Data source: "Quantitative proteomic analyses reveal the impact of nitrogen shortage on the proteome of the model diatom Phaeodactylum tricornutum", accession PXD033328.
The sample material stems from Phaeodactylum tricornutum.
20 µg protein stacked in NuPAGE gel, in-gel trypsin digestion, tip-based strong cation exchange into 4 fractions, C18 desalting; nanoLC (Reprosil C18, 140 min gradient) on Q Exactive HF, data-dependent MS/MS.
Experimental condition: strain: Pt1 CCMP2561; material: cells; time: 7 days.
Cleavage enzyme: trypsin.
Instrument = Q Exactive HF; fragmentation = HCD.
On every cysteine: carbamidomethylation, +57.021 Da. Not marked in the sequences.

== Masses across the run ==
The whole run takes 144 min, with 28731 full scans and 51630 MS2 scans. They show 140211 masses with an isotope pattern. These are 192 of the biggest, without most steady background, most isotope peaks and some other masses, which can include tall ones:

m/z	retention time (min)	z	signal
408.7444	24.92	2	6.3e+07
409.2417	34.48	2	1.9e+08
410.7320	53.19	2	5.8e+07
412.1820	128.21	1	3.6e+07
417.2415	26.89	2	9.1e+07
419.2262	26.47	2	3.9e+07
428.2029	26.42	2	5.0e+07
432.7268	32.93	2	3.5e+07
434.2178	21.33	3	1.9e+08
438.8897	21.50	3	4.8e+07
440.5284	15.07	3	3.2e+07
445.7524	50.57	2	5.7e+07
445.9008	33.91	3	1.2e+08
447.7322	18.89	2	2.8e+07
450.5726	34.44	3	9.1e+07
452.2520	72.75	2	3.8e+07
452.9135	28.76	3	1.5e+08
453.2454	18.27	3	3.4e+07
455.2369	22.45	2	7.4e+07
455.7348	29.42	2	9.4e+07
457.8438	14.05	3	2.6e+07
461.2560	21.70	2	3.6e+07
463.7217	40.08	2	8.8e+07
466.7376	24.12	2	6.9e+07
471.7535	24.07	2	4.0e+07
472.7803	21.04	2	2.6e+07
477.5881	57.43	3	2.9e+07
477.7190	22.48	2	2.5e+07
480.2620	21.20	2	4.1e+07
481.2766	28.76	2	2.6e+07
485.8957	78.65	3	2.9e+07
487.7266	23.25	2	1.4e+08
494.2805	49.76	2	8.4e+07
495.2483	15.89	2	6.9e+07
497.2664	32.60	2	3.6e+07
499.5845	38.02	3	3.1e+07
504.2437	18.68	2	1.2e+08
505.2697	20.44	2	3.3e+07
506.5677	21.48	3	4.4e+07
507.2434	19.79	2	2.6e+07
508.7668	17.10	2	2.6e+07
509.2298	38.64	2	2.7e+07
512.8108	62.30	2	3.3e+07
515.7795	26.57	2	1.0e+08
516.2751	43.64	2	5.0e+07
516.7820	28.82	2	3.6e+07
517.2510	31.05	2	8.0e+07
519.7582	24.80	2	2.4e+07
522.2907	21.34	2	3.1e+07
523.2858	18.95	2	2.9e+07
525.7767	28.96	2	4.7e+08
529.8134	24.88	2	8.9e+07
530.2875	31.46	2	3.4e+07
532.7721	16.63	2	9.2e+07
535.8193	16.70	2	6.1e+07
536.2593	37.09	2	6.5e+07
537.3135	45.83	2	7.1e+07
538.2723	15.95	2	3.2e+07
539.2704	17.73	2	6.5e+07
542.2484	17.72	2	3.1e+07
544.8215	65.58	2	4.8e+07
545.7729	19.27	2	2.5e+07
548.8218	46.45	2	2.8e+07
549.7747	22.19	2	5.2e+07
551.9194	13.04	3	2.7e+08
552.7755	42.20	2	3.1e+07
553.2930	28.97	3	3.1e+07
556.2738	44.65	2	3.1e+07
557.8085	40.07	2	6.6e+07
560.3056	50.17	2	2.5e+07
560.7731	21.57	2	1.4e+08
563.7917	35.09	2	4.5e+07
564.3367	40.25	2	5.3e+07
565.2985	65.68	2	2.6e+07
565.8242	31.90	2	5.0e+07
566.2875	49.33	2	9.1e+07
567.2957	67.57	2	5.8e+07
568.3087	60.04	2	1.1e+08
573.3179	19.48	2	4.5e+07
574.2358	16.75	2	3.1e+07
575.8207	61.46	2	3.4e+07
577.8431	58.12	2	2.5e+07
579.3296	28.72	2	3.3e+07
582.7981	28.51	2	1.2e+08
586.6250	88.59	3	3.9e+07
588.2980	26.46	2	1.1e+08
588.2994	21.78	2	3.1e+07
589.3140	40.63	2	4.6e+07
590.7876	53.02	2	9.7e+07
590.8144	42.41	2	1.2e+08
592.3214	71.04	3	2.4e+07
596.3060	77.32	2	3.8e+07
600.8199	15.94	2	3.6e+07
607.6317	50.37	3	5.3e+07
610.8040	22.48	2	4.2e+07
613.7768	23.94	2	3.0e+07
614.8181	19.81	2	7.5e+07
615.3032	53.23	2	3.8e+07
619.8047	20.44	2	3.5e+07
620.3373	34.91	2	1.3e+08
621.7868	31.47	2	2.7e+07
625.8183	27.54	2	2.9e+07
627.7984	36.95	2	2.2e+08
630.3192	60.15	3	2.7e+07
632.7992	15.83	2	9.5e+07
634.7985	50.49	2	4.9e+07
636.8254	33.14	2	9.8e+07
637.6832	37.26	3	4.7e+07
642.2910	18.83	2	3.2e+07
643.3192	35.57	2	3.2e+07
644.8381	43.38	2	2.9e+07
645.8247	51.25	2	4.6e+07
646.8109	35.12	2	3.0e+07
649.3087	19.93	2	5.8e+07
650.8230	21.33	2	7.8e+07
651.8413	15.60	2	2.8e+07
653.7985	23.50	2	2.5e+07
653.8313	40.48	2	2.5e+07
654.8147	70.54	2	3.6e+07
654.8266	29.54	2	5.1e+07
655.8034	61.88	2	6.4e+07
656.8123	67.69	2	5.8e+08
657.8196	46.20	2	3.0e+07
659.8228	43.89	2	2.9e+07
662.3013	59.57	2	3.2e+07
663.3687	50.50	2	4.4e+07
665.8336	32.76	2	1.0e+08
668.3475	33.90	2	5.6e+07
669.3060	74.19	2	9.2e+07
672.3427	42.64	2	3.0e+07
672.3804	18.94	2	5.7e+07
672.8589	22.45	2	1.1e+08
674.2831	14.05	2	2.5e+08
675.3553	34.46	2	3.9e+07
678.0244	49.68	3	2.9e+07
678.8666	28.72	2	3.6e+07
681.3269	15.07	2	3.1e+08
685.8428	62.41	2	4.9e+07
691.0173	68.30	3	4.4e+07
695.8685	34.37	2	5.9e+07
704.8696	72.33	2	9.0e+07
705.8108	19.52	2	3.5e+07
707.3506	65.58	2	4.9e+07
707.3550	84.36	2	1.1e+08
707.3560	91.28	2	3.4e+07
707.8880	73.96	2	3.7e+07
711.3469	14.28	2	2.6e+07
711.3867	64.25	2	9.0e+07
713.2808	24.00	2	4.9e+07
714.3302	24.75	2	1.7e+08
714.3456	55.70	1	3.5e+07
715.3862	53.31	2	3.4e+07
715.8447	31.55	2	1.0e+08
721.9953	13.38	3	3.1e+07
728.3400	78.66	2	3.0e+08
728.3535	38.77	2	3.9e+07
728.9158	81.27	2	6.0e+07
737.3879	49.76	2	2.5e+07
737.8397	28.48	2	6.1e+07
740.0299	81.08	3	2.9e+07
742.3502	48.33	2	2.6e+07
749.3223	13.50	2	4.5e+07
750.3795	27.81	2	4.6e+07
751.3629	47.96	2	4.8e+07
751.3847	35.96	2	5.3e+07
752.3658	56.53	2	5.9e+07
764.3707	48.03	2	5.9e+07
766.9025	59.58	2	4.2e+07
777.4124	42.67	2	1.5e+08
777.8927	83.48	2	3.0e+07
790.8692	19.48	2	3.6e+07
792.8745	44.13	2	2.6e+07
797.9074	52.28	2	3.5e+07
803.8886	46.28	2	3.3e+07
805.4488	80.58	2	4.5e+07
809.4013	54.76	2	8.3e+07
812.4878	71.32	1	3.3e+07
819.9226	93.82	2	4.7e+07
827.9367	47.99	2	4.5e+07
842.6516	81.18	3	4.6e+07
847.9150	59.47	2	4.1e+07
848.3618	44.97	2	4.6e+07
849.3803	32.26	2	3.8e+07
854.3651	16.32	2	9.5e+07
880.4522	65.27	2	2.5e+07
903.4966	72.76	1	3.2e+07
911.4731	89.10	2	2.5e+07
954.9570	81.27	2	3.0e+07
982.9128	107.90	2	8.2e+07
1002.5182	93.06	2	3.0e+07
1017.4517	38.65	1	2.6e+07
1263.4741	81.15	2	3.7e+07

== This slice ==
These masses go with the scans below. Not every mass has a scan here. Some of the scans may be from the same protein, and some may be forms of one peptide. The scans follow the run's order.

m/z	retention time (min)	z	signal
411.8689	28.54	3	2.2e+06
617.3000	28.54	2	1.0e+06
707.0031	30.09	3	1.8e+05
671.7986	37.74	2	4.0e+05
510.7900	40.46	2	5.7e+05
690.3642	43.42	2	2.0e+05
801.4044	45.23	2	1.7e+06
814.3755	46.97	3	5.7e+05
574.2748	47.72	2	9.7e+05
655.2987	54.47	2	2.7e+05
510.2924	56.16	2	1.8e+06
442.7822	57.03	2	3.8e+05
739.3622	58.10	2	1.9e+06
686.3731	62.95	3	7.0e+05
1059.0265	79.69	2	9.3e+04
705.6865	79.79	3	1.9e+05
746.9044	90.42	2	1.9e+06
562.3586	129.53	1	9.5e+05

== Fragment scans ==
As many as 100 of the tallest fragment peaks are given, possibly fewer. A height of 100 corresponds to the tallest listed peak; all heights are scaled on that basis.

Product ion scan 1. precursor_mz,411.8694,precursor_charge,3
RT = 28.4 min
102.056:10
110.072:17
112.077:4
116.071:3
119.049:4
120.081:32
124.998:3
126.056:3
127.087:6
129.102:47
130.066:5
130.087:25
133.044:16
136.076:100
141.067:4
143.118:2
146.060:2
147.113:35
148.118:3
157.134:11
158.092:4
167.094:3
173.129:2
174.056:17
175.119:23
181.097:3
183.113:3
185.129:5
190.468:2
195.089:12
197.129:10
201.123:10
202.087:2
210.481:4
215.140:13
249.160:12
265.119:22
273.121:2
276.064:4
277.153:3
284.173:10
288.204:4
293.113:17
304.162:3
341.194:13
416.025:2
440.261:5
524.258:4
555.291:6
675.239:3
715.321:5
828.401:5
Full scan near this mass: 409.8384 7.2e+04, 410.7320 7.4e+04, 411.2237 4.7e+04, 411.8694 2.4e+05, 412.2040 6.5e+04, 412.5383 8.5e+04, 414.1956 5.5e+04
Explained peaks:
147.113: y1
284.173: y2
341.194: y3
440.261: y4
555.291: y5
715.321: y6
828.401: y7
277.153: b2
129.102: y1-H2O
130.087: y1-NH3
249.160: a2
167.094: int GH-CO
195.089: int GH
265.119: int YE-CO
276.064: int CD
293.113: int YE
102.056: Imm-E
110.072: Imm-H
133.044: Imm-C(cam)
136.076: Imm-Y
148.118: y1 13C
Rank 1: IYELCDVGHK
P(correct): 99%
Alternatives: none close
Source protein: Uncharacterized protein (PTTT1_LOCUS12891, A0A8J9S1Z5)

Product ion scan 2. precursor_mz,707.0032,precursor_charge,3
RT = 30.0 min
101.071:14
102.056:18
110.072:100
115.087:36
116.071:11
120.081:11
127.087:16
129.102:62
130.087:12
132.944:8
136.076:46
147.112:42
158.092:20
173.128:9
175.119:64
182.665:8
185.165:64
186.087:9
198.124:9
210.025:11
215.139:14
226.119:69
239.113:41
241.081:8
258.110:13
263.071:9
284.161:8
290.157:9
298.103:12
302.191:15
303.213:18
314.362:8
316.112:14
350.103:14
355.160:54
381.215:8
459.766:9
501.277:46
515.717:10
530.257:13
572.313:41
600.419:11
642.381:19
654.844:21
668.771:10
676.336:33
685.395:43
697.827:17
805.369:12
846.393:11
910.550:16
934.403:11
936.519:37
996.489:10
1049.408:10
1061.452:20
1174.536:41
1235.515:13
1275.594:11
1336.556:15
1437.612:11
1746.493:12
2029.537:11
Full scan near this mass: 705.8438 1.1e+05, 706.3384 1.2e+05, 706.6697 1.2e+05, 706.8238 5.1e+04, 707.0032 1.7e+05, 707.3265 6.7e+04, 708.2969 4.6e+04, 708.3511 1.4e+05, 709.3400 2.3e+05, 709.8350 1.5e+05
Explained peaks:
147.112: y1
303.213: y2
676.336: y5
805.369: y6
934.403: y7
1235.515: y10
1336.556: y11
668.771: y11 2+
1437.612: y12
129.102: y1-H2O
130.087: y1-NH3
530.257: y4-NH3
936.519: b9-NH3
185.165: a2
355.160: int PQE
101.071: Imm-Q
102.056: Imm-E
Rank 1: IVPQELTTADDEEEEDRK picked at isotope +2
P(correct): 90%
Alternatives: none close
Source protein: General transcription factor TFIIB (PTTT1_LOCUS17212, A0A8J9S4U6)

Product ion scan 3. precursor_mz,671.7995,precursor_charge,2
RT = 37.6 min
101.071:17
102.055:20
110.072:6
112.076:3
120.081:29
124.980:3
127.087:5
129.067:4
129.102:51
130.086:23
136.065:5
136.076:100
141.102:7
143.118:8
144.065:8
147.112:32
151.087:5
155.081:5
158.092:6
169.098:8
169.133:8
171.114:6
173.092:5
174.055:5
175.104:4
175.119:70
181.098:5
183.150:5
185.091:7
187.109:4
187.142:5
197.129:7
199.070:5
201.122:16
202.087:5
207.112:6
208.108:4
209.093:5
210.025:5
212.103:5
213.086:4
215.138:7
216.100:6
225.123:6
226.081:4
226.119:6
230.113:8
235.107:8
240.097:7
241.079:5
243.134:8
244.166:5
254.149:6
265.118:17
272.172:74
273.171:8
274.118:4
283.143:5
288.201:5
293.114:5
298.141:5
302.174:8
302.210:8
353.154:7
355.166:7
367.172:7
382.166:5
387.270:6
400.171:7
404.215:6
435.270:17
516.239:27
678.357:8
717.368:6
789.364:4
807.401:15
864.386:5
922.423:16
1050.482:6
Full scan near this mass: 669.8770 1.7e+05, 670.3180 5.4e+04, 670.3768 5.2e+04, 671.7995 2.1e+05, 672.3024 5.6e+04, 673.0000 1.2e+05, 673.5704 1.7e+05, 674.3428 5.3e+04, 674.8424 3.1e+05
Explained peaks:
175.119: y1
288.201: y2
435.270: y3
678.357: y5
807.401: y6
922.423: y7
1050.482: y8
293.114: b2
158.092: y1-NH3
265.118: a2
101.071: Imm-Q
102.055: Imm-E
120.081: Imm-F
136.076: Imm-Y
Rank 1: YEQDEQDFLR
P(correct): 99%
Alternatives: none close
Source protein: FAM13A-like domain-containing protein (PTTT1_LOCUS46286, A0A8J9XBN8)

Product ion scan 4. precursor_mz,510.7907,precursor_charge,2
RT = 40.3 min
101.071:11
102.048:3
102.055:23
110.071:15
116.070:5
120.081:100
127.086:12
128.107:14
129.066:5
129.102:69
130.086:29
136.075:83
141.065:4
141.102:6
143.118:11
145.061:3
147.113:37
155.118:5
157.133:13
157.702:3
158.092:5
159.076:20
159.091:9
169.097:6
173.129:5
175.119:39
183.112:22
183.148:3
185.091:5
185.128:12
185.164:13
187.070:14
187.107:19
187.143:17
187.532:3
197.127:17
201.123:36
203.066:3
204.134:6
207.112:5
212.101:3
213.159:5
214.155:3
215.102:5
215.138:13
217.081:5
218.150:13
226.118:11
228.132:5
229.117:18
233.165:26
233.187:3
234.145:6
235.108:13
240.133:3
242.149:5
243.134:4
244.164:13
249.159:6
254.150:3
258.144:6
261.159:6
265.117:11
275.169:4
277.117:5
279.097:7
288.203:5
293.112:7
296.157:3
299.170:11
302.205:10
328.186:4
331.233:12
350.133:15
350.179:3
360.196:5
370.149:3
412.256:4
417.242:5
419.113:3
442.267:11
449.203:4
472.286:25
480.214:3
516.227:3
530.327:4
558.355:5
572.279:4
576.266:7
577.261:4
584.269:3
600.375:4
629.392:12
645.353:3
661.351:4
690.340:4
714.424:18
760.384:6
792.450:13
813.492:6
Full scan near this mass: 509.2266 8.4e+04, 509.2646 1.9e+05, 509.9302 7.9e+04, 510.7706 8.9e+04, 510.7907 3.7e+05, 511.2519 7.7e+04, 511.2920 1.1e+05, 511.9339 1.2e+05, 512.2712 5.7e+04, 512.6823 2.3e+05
Explained peaks:
147.113: y1
218.150: y2
331.233: y3
558.355: y5
629.392: y6
792.450: y7
229.117: b2
690.340: b6
129.102: y1-H2O
130.086: y1-NH3
442.267: y4-NH3
201.123: a2
299.170: int AVQ
350.133: int DYA
449.203: int DYAV
101.071: Imm-Q
136.075: Imm-Y
Rank 1: IDYAVQLAK
P(correct): 99%
Alternatives: none close
Source protein: Uncharacterized protein (PTTT1_LOCUS55746, A0A8J9X816)

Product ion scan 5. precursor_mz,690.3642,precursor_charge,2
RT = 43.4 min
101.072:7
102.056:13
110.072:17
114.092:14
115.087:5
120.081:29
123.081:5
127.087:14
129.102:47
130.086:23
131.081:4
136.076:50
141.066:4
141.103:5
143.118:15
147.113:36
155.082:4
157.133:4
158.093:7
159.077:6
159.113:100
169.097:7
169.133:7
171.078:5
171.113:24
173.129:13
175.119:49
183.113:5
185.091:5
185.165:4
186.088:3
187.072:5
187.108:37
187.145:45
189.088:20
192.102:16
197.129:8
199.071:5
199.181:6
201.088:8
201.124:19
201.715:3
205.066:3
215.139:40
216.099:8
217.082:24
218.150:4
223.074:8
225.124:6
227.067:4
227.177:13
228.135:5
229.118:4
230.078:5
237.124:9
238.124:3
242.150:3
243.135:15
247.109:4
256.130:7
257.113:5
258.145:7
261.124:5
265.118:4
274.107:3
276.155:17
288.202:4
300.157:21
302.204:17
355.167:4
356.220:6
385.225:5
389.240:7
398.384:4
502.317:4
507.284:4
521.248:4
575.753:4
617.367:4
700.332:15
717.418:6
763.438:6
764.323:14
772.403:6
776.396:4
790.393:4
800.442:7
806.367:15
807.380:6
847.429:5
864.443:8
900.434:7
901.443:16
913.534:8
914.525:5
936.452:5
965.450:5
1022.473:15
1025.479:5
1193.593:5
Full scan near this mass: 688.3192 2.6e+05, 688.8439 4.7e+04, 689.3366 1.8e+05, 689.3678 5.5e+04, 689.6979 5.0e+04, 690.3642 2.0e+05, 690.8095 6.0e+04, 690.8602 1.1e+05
Explained peaks:
147.113: y1
276.155: y2
389.240: y3
502.317: y4
717.418: y6
864.443: y7
1193.593: y10
187.108: b2
129.102: y1-H2O
130.086: y1-NH3
258.145: y2-H2O
847.429: y7-NH3
913.534: y8-CH4SO
169.097: b2-H2O
256.130: b3-H2O
159.113: a2
356.220: int IIE
102.056: Imm-E
Rank 1: SVSELM(ox)TNIIEK
P(correct): 90%
Alternatives: none close
Source protein: Uncharacterized protein (PTTT1_LOCUS12891, A0A8J9S1Z5)

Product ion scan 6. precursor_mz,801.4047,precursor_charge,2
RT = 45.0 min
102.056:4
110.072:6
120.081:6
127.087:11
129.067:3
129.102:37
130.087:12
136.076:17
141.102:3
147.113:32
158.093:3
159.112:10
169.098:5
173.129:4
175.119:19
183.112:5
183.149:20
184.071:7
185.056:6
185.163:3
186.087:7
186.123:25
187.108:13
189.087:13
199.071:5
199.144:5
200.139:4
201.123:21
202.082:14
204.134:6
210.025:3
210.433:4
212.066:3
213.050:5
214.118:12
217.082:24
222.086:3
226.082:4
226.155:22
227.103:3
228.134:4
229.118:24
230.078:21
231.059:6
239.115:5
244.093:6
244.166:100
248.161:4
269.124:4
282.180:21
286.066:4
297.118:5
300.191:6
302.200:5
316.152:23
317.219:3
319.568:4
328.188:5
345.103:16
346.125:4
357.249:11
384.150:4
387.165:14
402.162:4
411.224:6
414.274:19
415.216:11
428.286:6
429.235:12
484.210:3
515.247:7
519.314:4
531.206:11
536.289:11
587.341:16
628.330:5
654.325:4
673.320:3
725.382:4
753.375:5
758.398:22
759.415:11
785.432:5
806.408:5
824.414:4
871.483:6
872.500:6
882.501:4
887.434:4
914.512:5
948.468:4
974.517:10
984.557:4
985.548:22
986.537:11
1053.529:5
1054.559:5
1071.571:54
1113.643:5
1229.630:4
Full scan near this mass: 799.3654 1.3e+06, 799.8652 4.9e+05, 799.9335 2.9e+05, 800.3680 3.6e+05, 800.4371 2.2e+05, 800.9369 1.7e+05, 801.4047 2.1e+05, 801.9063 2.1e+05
Explained peaks:
147.113: y1
244.166: y2
357.249: y3
758.398: y7
871.483: y8
984.557: y9
217.082: b2
346.125: b3
531.206: b5
129.102: y1-H2O
130.087: y1-NH3
226.155: y2-H2O
1054.559: y10-NH3
199.071: b2-H2O
189.087: a2
402.162: int ENAS
102.056: Imm-E
Rank 1: SEENASLIGQTDIPK
P(correct): 99%
Alternatives: none close
Source protein: Uncharacterized protein (PTTT1_LOCUS12891, A0A8J9S1Z5)

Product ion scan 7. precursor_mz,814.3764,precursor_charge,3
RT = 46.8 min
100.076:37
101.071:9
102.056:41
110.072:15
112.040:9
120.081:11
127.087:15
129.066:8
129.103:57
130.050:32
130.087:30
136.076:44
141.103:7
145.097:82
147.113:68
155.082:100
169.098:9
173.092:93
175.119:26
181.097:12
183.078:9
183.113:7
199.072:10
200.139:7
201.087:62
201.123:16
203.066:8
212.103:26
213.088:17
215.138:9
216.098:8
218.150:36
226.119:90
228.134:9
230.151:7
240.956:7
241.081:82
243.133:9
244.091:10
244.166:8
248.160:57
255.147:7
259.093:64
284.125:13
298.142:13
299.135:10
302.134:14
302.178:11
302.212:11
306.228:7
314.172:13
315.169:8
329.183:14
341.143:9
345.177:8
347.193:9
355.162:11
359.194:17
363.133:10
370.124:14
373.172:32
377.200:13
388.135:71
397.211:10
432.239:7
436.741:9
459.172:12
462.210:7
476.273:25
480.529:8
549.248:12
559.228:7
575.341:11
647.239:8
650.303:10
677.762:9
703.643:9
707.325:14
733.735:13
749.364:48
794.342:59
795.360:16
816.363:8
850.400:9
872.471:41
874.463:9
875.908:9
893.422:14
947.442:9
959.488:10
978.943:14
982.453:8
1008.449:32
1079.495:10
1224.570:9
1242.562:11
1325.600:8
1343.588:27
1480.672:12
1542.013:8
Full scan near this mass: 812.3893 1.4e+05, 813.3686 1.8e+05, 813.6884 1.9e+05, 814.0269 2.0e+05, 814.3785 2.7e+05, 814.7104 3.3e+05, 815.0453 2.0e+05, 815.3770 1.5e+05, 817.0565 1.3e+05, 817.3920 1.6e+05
Explained peaks:
147.113: y1
218.150: y2
347.193: y3
549.248: y5
650.303: y6
707.325: y7
794.342: y8
893.422: y9
1008.449: y10
1079.495: y11
1242.562: y12
1343.588: y13
1480.672: y14
173.092: b2
373.172: b4
129.103: y1-H2O
130.087: y1-NH3
200.139: y2-H2O
201.123: y2-NH3
329.183: y3-H2O
1325.600: y13-H2O
155.082: b2-H2O
226.119: b3-H2O
355.162: b4-H2O
145.097: a2
345.177: a4
284.125: int TAE-H2O
302.134: int TAE
314.172: int AEI
363.133: int SQM(ox)
101.071: Imm-Q
102.056: Imm-E
110.072: Imm-H
136.076: Imm-Y
Rank 1: ATAEISQM(ox)LHTYADVSGTSDEAK
P(correct): 99%
Alternatives: none close
Source protein: Uncharacterized protein (PTTT1_LOCUS12891, A0A8J9S1Z5)

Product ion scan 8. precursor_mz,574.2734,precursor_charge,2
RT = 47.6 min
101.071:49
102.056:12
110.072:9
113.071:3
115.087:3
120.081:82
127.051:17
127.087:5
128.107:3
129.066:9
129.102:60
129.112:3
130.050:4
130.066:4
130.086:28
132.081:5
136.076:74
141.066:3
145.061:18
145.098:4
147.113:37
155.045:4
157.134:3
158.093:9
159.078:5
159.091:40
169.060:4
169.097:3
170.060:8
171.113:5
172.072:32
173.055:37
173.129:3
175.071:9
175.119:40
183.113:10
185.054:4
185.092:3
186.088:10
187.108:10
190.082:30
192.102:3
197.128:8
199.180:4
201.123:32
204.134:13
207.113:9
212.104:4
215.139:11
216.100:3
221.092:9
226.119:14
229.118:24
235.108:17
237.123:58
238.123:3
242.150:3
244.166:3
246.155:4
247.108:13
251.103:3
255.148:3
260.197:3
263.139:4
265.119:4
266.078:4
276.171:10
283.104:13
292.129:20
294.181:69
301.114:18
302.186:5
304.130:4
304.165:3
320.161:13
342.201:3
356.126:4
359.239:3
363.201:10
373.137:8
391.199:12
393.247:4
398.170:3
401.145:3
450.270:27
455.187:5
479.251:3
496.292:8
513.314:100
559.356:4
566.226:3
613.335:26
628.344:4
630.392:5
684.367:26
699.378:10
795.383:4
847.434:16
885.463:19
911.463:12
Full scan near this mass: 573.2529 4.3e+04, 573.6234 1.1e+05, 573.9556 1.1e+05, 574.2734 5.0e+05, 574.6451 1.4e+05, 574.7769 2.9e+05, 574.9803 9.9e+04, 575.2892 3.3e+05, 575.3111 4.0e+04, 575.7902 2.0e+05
Explained peaks:
147.113: y1
294.181: y2
393.247: y3
450.270: y4
613.335: y5
684.367: y6
847.434: y7
173.055: b2
301.114: b3
129.102: y1-H2O
130.086: y1-NH3
276.171: y2-H2O
155.045: b2-H2O
283.104: b3-H2O
145.061: a2
292.129: int AYG
304.165: int GVF
320.161: int YGV
391.199: int AYGV
398.170: int YAY
101.071: Imm-Q
120.081: Imm-F
136.076: Imm-Y
Rank 1: DGQYAYGVFK
P(correct): 99%
Alternatives: none close
Source protein: Uncharacterized protein (PTTT1_LOCUS12891, A0A8J9S1Z5)

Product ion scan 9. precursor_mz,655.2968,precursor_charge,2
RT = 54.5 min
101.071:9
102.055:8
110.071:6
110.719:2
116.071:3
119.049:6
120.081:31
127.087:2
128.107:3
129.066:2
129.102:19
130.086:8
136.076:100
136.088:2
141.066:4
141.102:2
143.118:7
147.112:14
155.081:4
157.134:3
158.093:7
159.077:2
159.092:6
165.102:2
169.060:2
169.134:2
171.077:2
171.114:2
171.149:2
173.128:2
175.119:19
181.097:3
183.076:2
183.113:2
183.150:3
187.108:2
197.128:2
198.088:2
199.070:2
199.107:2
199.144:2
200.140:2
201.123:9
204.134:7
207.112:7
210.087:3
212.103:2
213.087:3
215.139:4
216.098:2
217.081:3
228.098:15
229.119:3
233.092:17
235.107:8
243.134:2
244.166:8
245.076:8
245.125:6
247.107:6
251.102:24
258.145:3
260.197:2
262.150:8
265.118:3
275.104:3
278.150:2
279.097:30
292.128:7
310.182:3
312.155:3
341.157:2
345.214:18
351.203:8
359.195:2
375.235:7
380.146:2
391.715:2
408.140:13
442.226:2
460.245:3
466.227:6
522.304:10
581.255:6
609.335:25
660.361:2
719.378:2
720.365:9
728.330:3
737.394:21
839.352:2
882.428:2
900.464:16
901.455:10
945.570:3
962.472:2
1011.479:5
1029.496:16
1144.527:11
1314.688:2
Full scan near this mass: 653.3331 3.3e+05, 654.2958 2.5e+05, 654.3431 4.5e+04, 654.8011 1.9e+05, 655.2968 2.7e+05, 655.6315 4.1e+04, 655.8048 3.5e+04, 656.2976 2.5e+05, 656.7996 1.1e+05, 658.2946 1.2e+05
Explained peaks:
175.119: y1
262.150: y2
375.235: y3
522.304: y4
609.335: y5
737.394: y6
900.464: y7
1029.496: y8
1144.527: y9
279.097: b2
408.140: b3
158.093: y1-NH3
245.125: y2-NH3
719.378: y6-H2O
720.365: y6-NH3
251.102: a2
380.146: a3
173.128: int LS-CO
183.113: int LS-H2O
198.088: int QS-H2O
201.123: int LS
207.112: int SF-CO
216.098: int QS
217.081: int DE-CO
235.107: int SF
245.076: int DE
292.128: int YQ
101.071: Imm-Q
102.055: Imm-E
120.081: Imm-F
136.076: Imm-Y
Rank 1: YDEYQSFLSR picked at isotope +2
P(correct): 90%
Alternatives: none close
Source protein: Uncharacterized protein (PTTT1_LOCUS55746, A0A8J9X816)

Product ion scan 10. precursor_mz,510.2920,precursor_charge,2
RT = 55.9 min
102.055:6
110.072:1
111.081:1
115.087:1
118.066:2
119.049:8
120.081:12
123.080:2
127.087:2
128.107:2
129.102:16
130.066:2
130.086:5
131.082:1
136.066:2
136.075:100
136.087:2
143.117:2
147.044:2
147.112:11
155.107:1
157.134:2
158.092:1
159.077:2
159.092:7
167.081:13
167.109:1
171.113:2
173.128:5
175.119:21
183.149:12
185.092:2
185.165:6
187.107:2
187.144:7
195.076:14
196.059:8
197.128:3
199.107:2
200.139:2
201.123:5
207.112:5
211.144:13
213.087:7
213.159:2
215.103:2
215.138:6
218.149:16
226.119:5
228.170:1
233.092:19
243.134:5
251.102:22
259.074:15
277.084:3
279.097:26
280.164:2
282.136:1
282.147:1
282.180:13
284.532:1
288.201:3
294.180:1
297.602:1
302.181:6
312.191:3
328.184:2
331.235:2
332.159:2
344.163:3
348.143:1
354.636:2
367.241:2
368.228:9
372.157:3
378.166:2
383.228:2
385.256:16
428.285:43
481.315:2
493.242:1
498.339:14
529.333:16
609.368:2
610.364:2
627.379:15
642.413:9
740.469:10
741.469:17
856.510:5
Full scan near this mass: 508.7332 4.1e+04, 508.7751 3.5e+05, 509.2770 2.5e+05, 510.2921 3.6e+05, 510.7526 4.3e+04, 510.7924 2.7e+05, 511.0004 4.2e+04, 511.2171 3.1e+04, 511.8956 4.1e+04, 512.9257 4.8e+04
Explained peaks:
147.112: y1
218.149: y2
331.235: y3
428.285: y4
529.333: y5
642.413: y6
856.510: y8
279.097: b2
378.166: b3
129.102: y1-H2O
130.086: y1-NH3
200.139: y2-H2O
201.123: y2-NH3
251.102: a2
282.180: int PLA
294.180: int LTP-H2O
312.191: int LTP
328.184: int DVL
383.228: int TPLA
136.075: Imm-Y
Rank 1: YDVLTPLAK
P(correct): 99%
Alternatives: none close
Source protein: Uncharacterized protein (PTTT1_LOCUS12891, A0A8J9S1Z5)
Probably co-isolated: EM(ox)IELPLR, 2+, precursor 508.78. Ions: y1 175.119, b2 277.084, y2 288.201, y3 385.256, y4 498.339, y5 627.379, y6 740.469

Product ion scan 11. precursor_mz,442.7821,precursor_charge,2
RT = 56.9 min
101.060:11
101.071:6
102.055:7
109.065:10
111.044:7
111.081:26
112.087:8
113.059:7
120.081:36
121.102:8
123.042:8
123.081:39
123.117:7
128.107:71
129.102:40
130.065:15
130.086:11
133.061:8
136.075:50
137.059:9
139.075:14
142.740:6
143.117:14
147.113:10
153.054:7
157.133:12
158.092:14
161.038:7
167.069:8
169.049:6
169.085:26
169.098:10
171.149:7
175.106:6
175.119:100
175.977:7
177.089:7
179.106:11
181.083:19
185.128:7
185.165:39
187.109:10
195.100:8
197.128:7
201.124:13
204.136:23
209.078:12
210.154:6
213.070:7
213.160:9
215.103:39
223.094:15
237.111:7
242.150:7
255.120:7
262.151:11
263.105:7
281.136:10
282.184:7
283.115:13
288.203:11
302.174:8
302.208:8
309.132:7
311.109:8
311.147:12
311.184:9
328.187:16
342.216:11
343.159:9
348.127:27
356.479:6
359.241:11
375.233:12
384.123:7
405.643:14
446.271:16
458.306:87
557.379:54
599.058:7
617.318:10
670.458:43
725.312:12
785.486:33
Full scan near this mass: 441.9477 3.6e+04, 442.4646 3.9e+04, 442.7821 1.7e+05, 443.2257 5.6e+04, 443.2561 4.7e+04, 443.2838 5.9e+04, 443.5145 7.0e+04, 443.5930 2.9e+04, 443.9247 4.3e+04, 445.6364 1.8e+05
Explained peaks:
175.119: y1
359.241: y3
458.306: y4
557.379: y5
670.458: y6
785.486: y7
215.103: b2
328.187: b3
158.092: y1-NH3
342.216: y3-NH3
187.109: a2
112.087: Imm-R-NH3
Rank 1: VDLVVLAR
P(correct): 99%
Alternatives: none close
Source protein: Formyl transferase N-terminal domain-containing protein (PTTT1_LOCUS29656, A0A8J9TPY3)

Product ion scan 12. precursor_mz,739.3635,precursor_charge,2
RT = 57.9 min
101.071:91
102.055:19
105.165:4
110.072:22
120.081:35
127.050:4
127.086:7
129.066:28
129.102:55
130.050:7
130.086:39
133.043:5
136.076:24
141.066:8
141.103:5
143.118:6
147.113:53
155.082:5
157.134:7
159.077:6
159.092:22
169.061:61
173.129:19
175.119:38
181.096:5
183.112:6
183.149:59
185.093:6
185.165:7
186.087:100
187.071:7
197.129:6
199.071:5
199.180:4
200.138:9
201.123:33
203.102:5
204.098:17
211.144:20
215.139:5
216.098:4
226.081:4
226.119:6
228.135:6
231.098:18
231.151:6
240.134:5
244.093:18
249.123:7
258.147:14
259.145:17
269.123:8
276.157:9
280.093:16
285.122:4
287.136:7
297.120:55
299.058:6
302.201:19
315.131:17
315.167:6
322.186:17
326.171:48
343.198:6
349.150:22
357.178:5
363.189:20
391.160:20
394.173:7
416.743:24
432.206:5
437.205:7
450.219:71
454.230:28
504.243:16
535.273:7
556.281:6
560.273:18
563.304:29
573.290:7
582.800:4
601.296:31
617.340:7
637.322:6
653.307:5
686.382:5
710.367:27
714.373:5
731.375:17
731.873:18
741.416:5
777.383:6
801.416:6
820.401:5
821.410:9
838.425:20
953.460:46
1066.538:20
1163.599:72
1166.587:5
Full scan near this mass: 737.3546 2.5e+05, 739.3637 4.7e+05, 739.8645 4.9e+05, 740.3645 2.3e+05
Explained peaks:
147.113: y1
276.157: y2
363.189: y3
450.219: y4
563.304: y5
710.367: y6
838.425: y7
953.460: y8
1066.538: y9
1163.599: y10
187.071: b2
315.131: b3
129.102: y1-H2O
130.086: y1-NH3
258.147: y2-H2O
432.206: y4-H2O
821.410: y7-NH3
573.290: y10-H2O 2+
637.322: y11-H2O 2+
169.061: b2-H2O
297.120: b3-H2O
394.173: b4-H2O
102.055: a1
159.077: a2
287.136: a3
326.171: int PLD
357.178: int LDQ
391.160: int DQF
454.230: int QPLD
504.243: int LDQF
601.296: int PLDQF
101.071: Imm-Q
120.081: Imm-F
Rank 1: EGQPLDQFISSEK
P(correct): 99%
Alternatives: none close
Source protein: Uncharacterized protein (PTTT1_LOCUS12891, A0A8J9S1Z5)

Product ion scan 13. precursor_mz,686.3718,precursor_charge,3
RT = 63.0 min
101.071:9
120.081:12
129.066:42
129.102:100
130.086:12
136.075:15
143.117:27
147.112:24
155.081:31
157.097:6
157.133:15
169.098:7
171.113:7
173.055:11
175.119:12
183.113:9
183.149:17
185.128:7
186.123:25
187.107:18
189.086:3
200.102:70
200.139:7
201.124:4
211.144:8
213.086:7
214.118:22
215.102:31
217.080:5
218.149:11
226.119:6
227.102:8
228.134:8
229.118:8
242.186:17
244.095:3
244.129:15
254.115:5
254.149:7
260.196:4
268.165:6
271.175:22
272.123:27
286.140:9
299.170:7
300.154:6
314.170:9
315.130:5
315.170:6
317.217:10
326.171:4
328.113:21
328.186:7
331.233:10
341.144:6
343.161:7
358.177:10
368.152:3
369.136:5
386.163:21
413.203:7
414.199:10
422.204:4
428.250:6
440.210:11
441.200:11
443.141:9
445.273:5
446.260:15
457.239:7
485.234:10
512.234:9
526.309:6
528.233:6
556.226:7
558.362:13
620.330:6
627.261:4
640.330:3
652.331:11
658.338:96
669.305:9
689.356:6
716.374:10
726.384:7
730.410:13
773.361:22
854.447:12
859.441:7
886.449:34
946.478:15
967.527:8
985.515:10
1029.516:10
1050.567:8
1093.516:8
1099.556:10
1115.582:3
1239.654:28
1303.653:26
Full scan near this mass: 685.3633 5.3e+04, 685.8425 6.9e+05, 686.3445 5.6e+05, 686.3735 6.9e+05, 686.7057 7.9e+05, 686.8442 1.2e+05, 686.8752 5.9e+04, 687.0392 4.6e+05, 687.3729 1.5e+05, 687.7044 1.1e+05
Explained peaks:
147.112: y1
260.196: y2
317.217: y3
445.273: y4
558.362: y5
730.410: y7
859.441: y8
946.478: y9
1093.516: y10
1303.653: y12
652.331: y12 2+
716.374: y13 2+
129.066: b2
200.102: b3
299.170: b4
414.199: b5
129.102: y1-H2O
130.086: y1-NH3
242.186: y2-H2O
428.250: y4-NH3
1029.516: y10-CH4SO
1239.654: y12-CH4SO
620.330: y12-CH4SO 2+
101.071: a2
271.175: a4
228.134: int GAV
286.140: int AVD
314.170: int VDV
328.186: int DVI
343.161: int GAVD
358.177: int PIM(ox)
Rank 1: AGAVDVIKPIM(ox)SEGDLQGLK
P(correct): 99%
Alternatives: none close
Source protein: Uncharacterized protein (PTTT1_LOCUS12891, A0A8J9S1Z5)

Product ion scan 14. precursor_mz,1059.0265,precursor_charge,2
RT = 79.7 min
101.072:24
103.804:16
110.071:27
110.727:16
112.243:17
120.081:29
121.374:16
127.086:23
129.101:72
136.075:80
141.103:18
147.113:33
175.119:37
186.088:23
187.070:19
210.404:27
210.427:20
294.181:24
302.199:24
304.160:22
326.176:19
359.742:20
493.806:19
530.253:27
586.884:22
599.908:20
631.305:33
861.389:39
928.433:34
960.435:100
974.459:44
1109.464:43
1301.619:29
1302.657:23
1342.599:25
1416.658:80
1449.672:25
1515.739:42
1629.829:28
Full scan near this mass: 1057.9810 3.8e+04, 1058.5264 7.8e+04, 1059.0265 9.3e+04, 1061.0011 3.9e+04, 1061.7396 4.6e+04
Explained peaks:
175.119: y1
304.160: y2
530.253: y4
631.305: y5
861.389: y7
974.459: y8
1416.658: y12
1515.739: y13
101.072: Imm-Q
Rank 1: TAQGEIVDDLVLTETPEER picked at isotope +2
P(correct): 90%
Alternatives: none close
Source protein: FAM13A-like domain-containing protein (PTTT1_LOCUS46286, A0A8J9XBN8)

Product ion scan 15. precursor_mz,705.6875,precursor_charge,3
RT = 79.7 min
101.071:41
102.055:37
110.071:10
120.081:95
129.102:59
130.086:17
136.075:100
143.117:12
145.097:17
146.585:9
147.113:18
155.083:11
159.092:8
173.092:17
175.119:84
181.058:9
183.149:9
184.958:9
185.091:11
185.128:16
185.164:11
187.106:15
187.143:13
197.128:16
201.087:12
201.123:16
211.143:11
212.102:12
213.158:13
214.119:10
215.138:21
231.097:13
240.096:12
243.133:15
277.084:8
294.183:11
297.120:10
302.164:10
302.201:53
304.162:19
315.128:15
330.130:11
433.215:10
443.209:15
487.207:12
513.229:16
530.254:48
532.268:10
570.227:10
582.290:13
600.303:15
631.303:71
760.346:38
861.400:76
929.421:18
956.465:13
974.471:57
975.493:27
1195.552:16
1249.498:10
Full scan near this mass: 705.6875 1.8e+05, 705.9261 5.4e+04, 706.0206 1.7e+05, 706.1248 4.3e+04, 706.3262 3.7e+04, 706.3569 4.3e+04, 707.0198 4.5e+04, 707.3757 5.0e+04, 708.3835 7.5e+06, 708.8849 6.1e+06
Explained peaks:
175.119: y1
304.162: y2
530.254: y4
631.303: y5
760.346: y6
861.400: y7
974.471: y8
173.092: b2
487.207: b5
600.303: b6
929.421: b9
513.229: y4-NH3
956.465: y8-H2O
155.083: b2-H2O
582.290: b6-H2O
145.097: a2
297.120: int QGE-H2O
315.128: int QGE
330.130: int VDD
101.071: Imm-Q
102.055: Imm-E
Rank 1: TAQGEIVDDLVLTETPEER
P(correct): 99%
Alternatives: none close
Source protein: FAM13A-like domain-containing protein (PTTT1_LOCUS46286, A0A8J9XBN8)

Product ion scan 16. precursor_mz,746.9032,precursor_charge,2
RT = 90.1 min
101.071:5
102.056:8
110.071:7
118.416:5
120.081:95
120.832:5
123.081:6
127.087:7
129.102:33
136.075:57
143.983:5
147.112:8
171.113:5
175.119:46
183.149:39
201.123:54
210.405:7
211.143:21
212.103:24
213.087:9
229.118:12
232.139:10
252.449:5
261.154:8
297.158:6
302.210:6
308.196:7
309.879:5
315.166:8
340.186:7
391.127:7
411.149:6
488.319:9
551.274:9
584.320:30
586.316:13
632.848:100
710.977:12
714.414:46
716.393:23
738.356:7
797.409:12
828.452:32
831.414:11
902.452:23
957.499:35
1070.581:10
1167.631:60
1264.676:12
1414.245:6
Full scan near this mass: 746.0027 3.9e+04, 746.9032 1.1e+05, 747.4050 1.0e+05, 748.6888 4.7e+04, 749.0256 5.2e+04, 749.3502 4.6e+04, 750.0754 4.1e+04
Explained peaks:
175.119: y1
488.319: y4
714.414: y6
828.452: y7
957.499: y8
1070.581: y9
1167.631: y10
584.320: y10 2+
632.848: y11 2+
229.118: b2
201.123: a2
183.149: int IP-CO
211.143: int IP
212.103: int NP
308.196: int IPP
340.186: int PLE
102.056: Imm-E
Rank 1: DIPPLENPESLLR
P(correct): 99%
Alternatives: none close
Source protein: Uncharacterized protein (PTTT1_LOCUS12891, A0A8J9S1Z5)

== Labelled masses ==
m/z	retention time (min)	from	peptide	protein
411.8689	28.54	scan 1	IYELCDVGHK	Uncharacterized protein (A0A8J9S1Z5)
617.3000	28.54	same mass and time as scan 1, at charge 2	IYELCDVGHK	Uncharacterized protein (A0A8J9S1Z5)
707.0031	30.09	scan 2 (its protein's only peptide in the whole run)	IVPQELTTADDEEEEDRK picked at isotope +2	General transcription factor TFIIB (A0A8J9S4U6) (rests on one peptide)
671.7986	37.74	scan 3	YEQDEQDFLR	FAM13A-like domain-containing protein (A0A8J9XBN8)
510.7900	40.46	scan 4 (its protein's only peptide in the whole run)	IDYAVQLAK	Uncharacterized protein (A0A8J9X816) (rests on one peptide)
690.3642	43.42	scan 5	SVSELM(ox)TNIIEK	Uncharacterized protein (A0A8J9S1Z5)
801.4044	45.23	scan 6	SEENASLIGQTDIPK	Uncharacterized protein (A0A8J9S1Z5)
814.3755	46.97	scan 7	ATAEISQM(ox)LHTYADVSGTSDEAK	Uncharacterized protein (A0A8J9S1Z5)
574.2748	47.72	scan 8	DGQYAYGVFK	Uncharacterized protein (A0A8J9S1Z5)
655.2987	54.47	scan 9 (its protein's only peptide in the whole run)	YDEYQSFLSR picked at isotope +2	Uncharacterized protein (A0A8J9X816) (rests on one peptide)
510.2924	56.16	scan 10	YDVLTPLAK	Uncharacterized protein (A0A8J9S1Z5)
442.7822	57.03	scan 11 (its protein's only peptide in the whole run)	VDLVVLAR	Formyl transferase N-terminal domain-containing protein (A0A8J9TPY3) (rests on one peptide)
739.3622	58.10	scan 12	EGQPLDQFISSEK	Uncharacterized protein (A0A8J9S1Z5)
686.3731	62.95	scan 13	AGAVDVIKPIM(ox)SEGDLQGLK	Uncharacterized protein (A0A8J9S1Z5)
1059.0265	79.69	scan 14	TAQGEIVDDLVLTETPEER picked at isotope +2	FAM13A-like domain-containing protein (A0A8J9XBN8)
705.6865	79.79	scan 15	TAQGEIVDDLVLTETPEER	FAM13A-like domain-containing protein (A0A8J9XBN8)
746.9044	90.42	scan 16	DIPPLENPESLLR	Uncharacterized protein (A0A8J9S1Z5)
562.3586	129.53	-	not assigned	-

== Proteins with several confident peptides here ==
- Scans 1, 5, 6, 7, 8, 10, 12, 13 and 16: 9 peptides of Uncharacterized protein (PTTT1_LOCUS12891, A0A8J9S1Z5). These scans cover residues 59-68, 80-88, 173-185, 221-235, 280-299, 324-335, 339-348, 443-465 and 500-512 of its 537 residues.
- Scans 3, 14 and 15: 2 peptides of FAM13A-like domain-containing protein (PTTT1_LOCUS46286, A0A8J9XBN8). These scans cover residues 236-245 and 380-398 of its 1264 residues.
- Scans 4 and 9: 2 peptides of Uncharacterized protein (PTTT1_LOCUS55746, A0A8J9X816). These scans cover residues 10-19 and 163-171 of its 213 residues.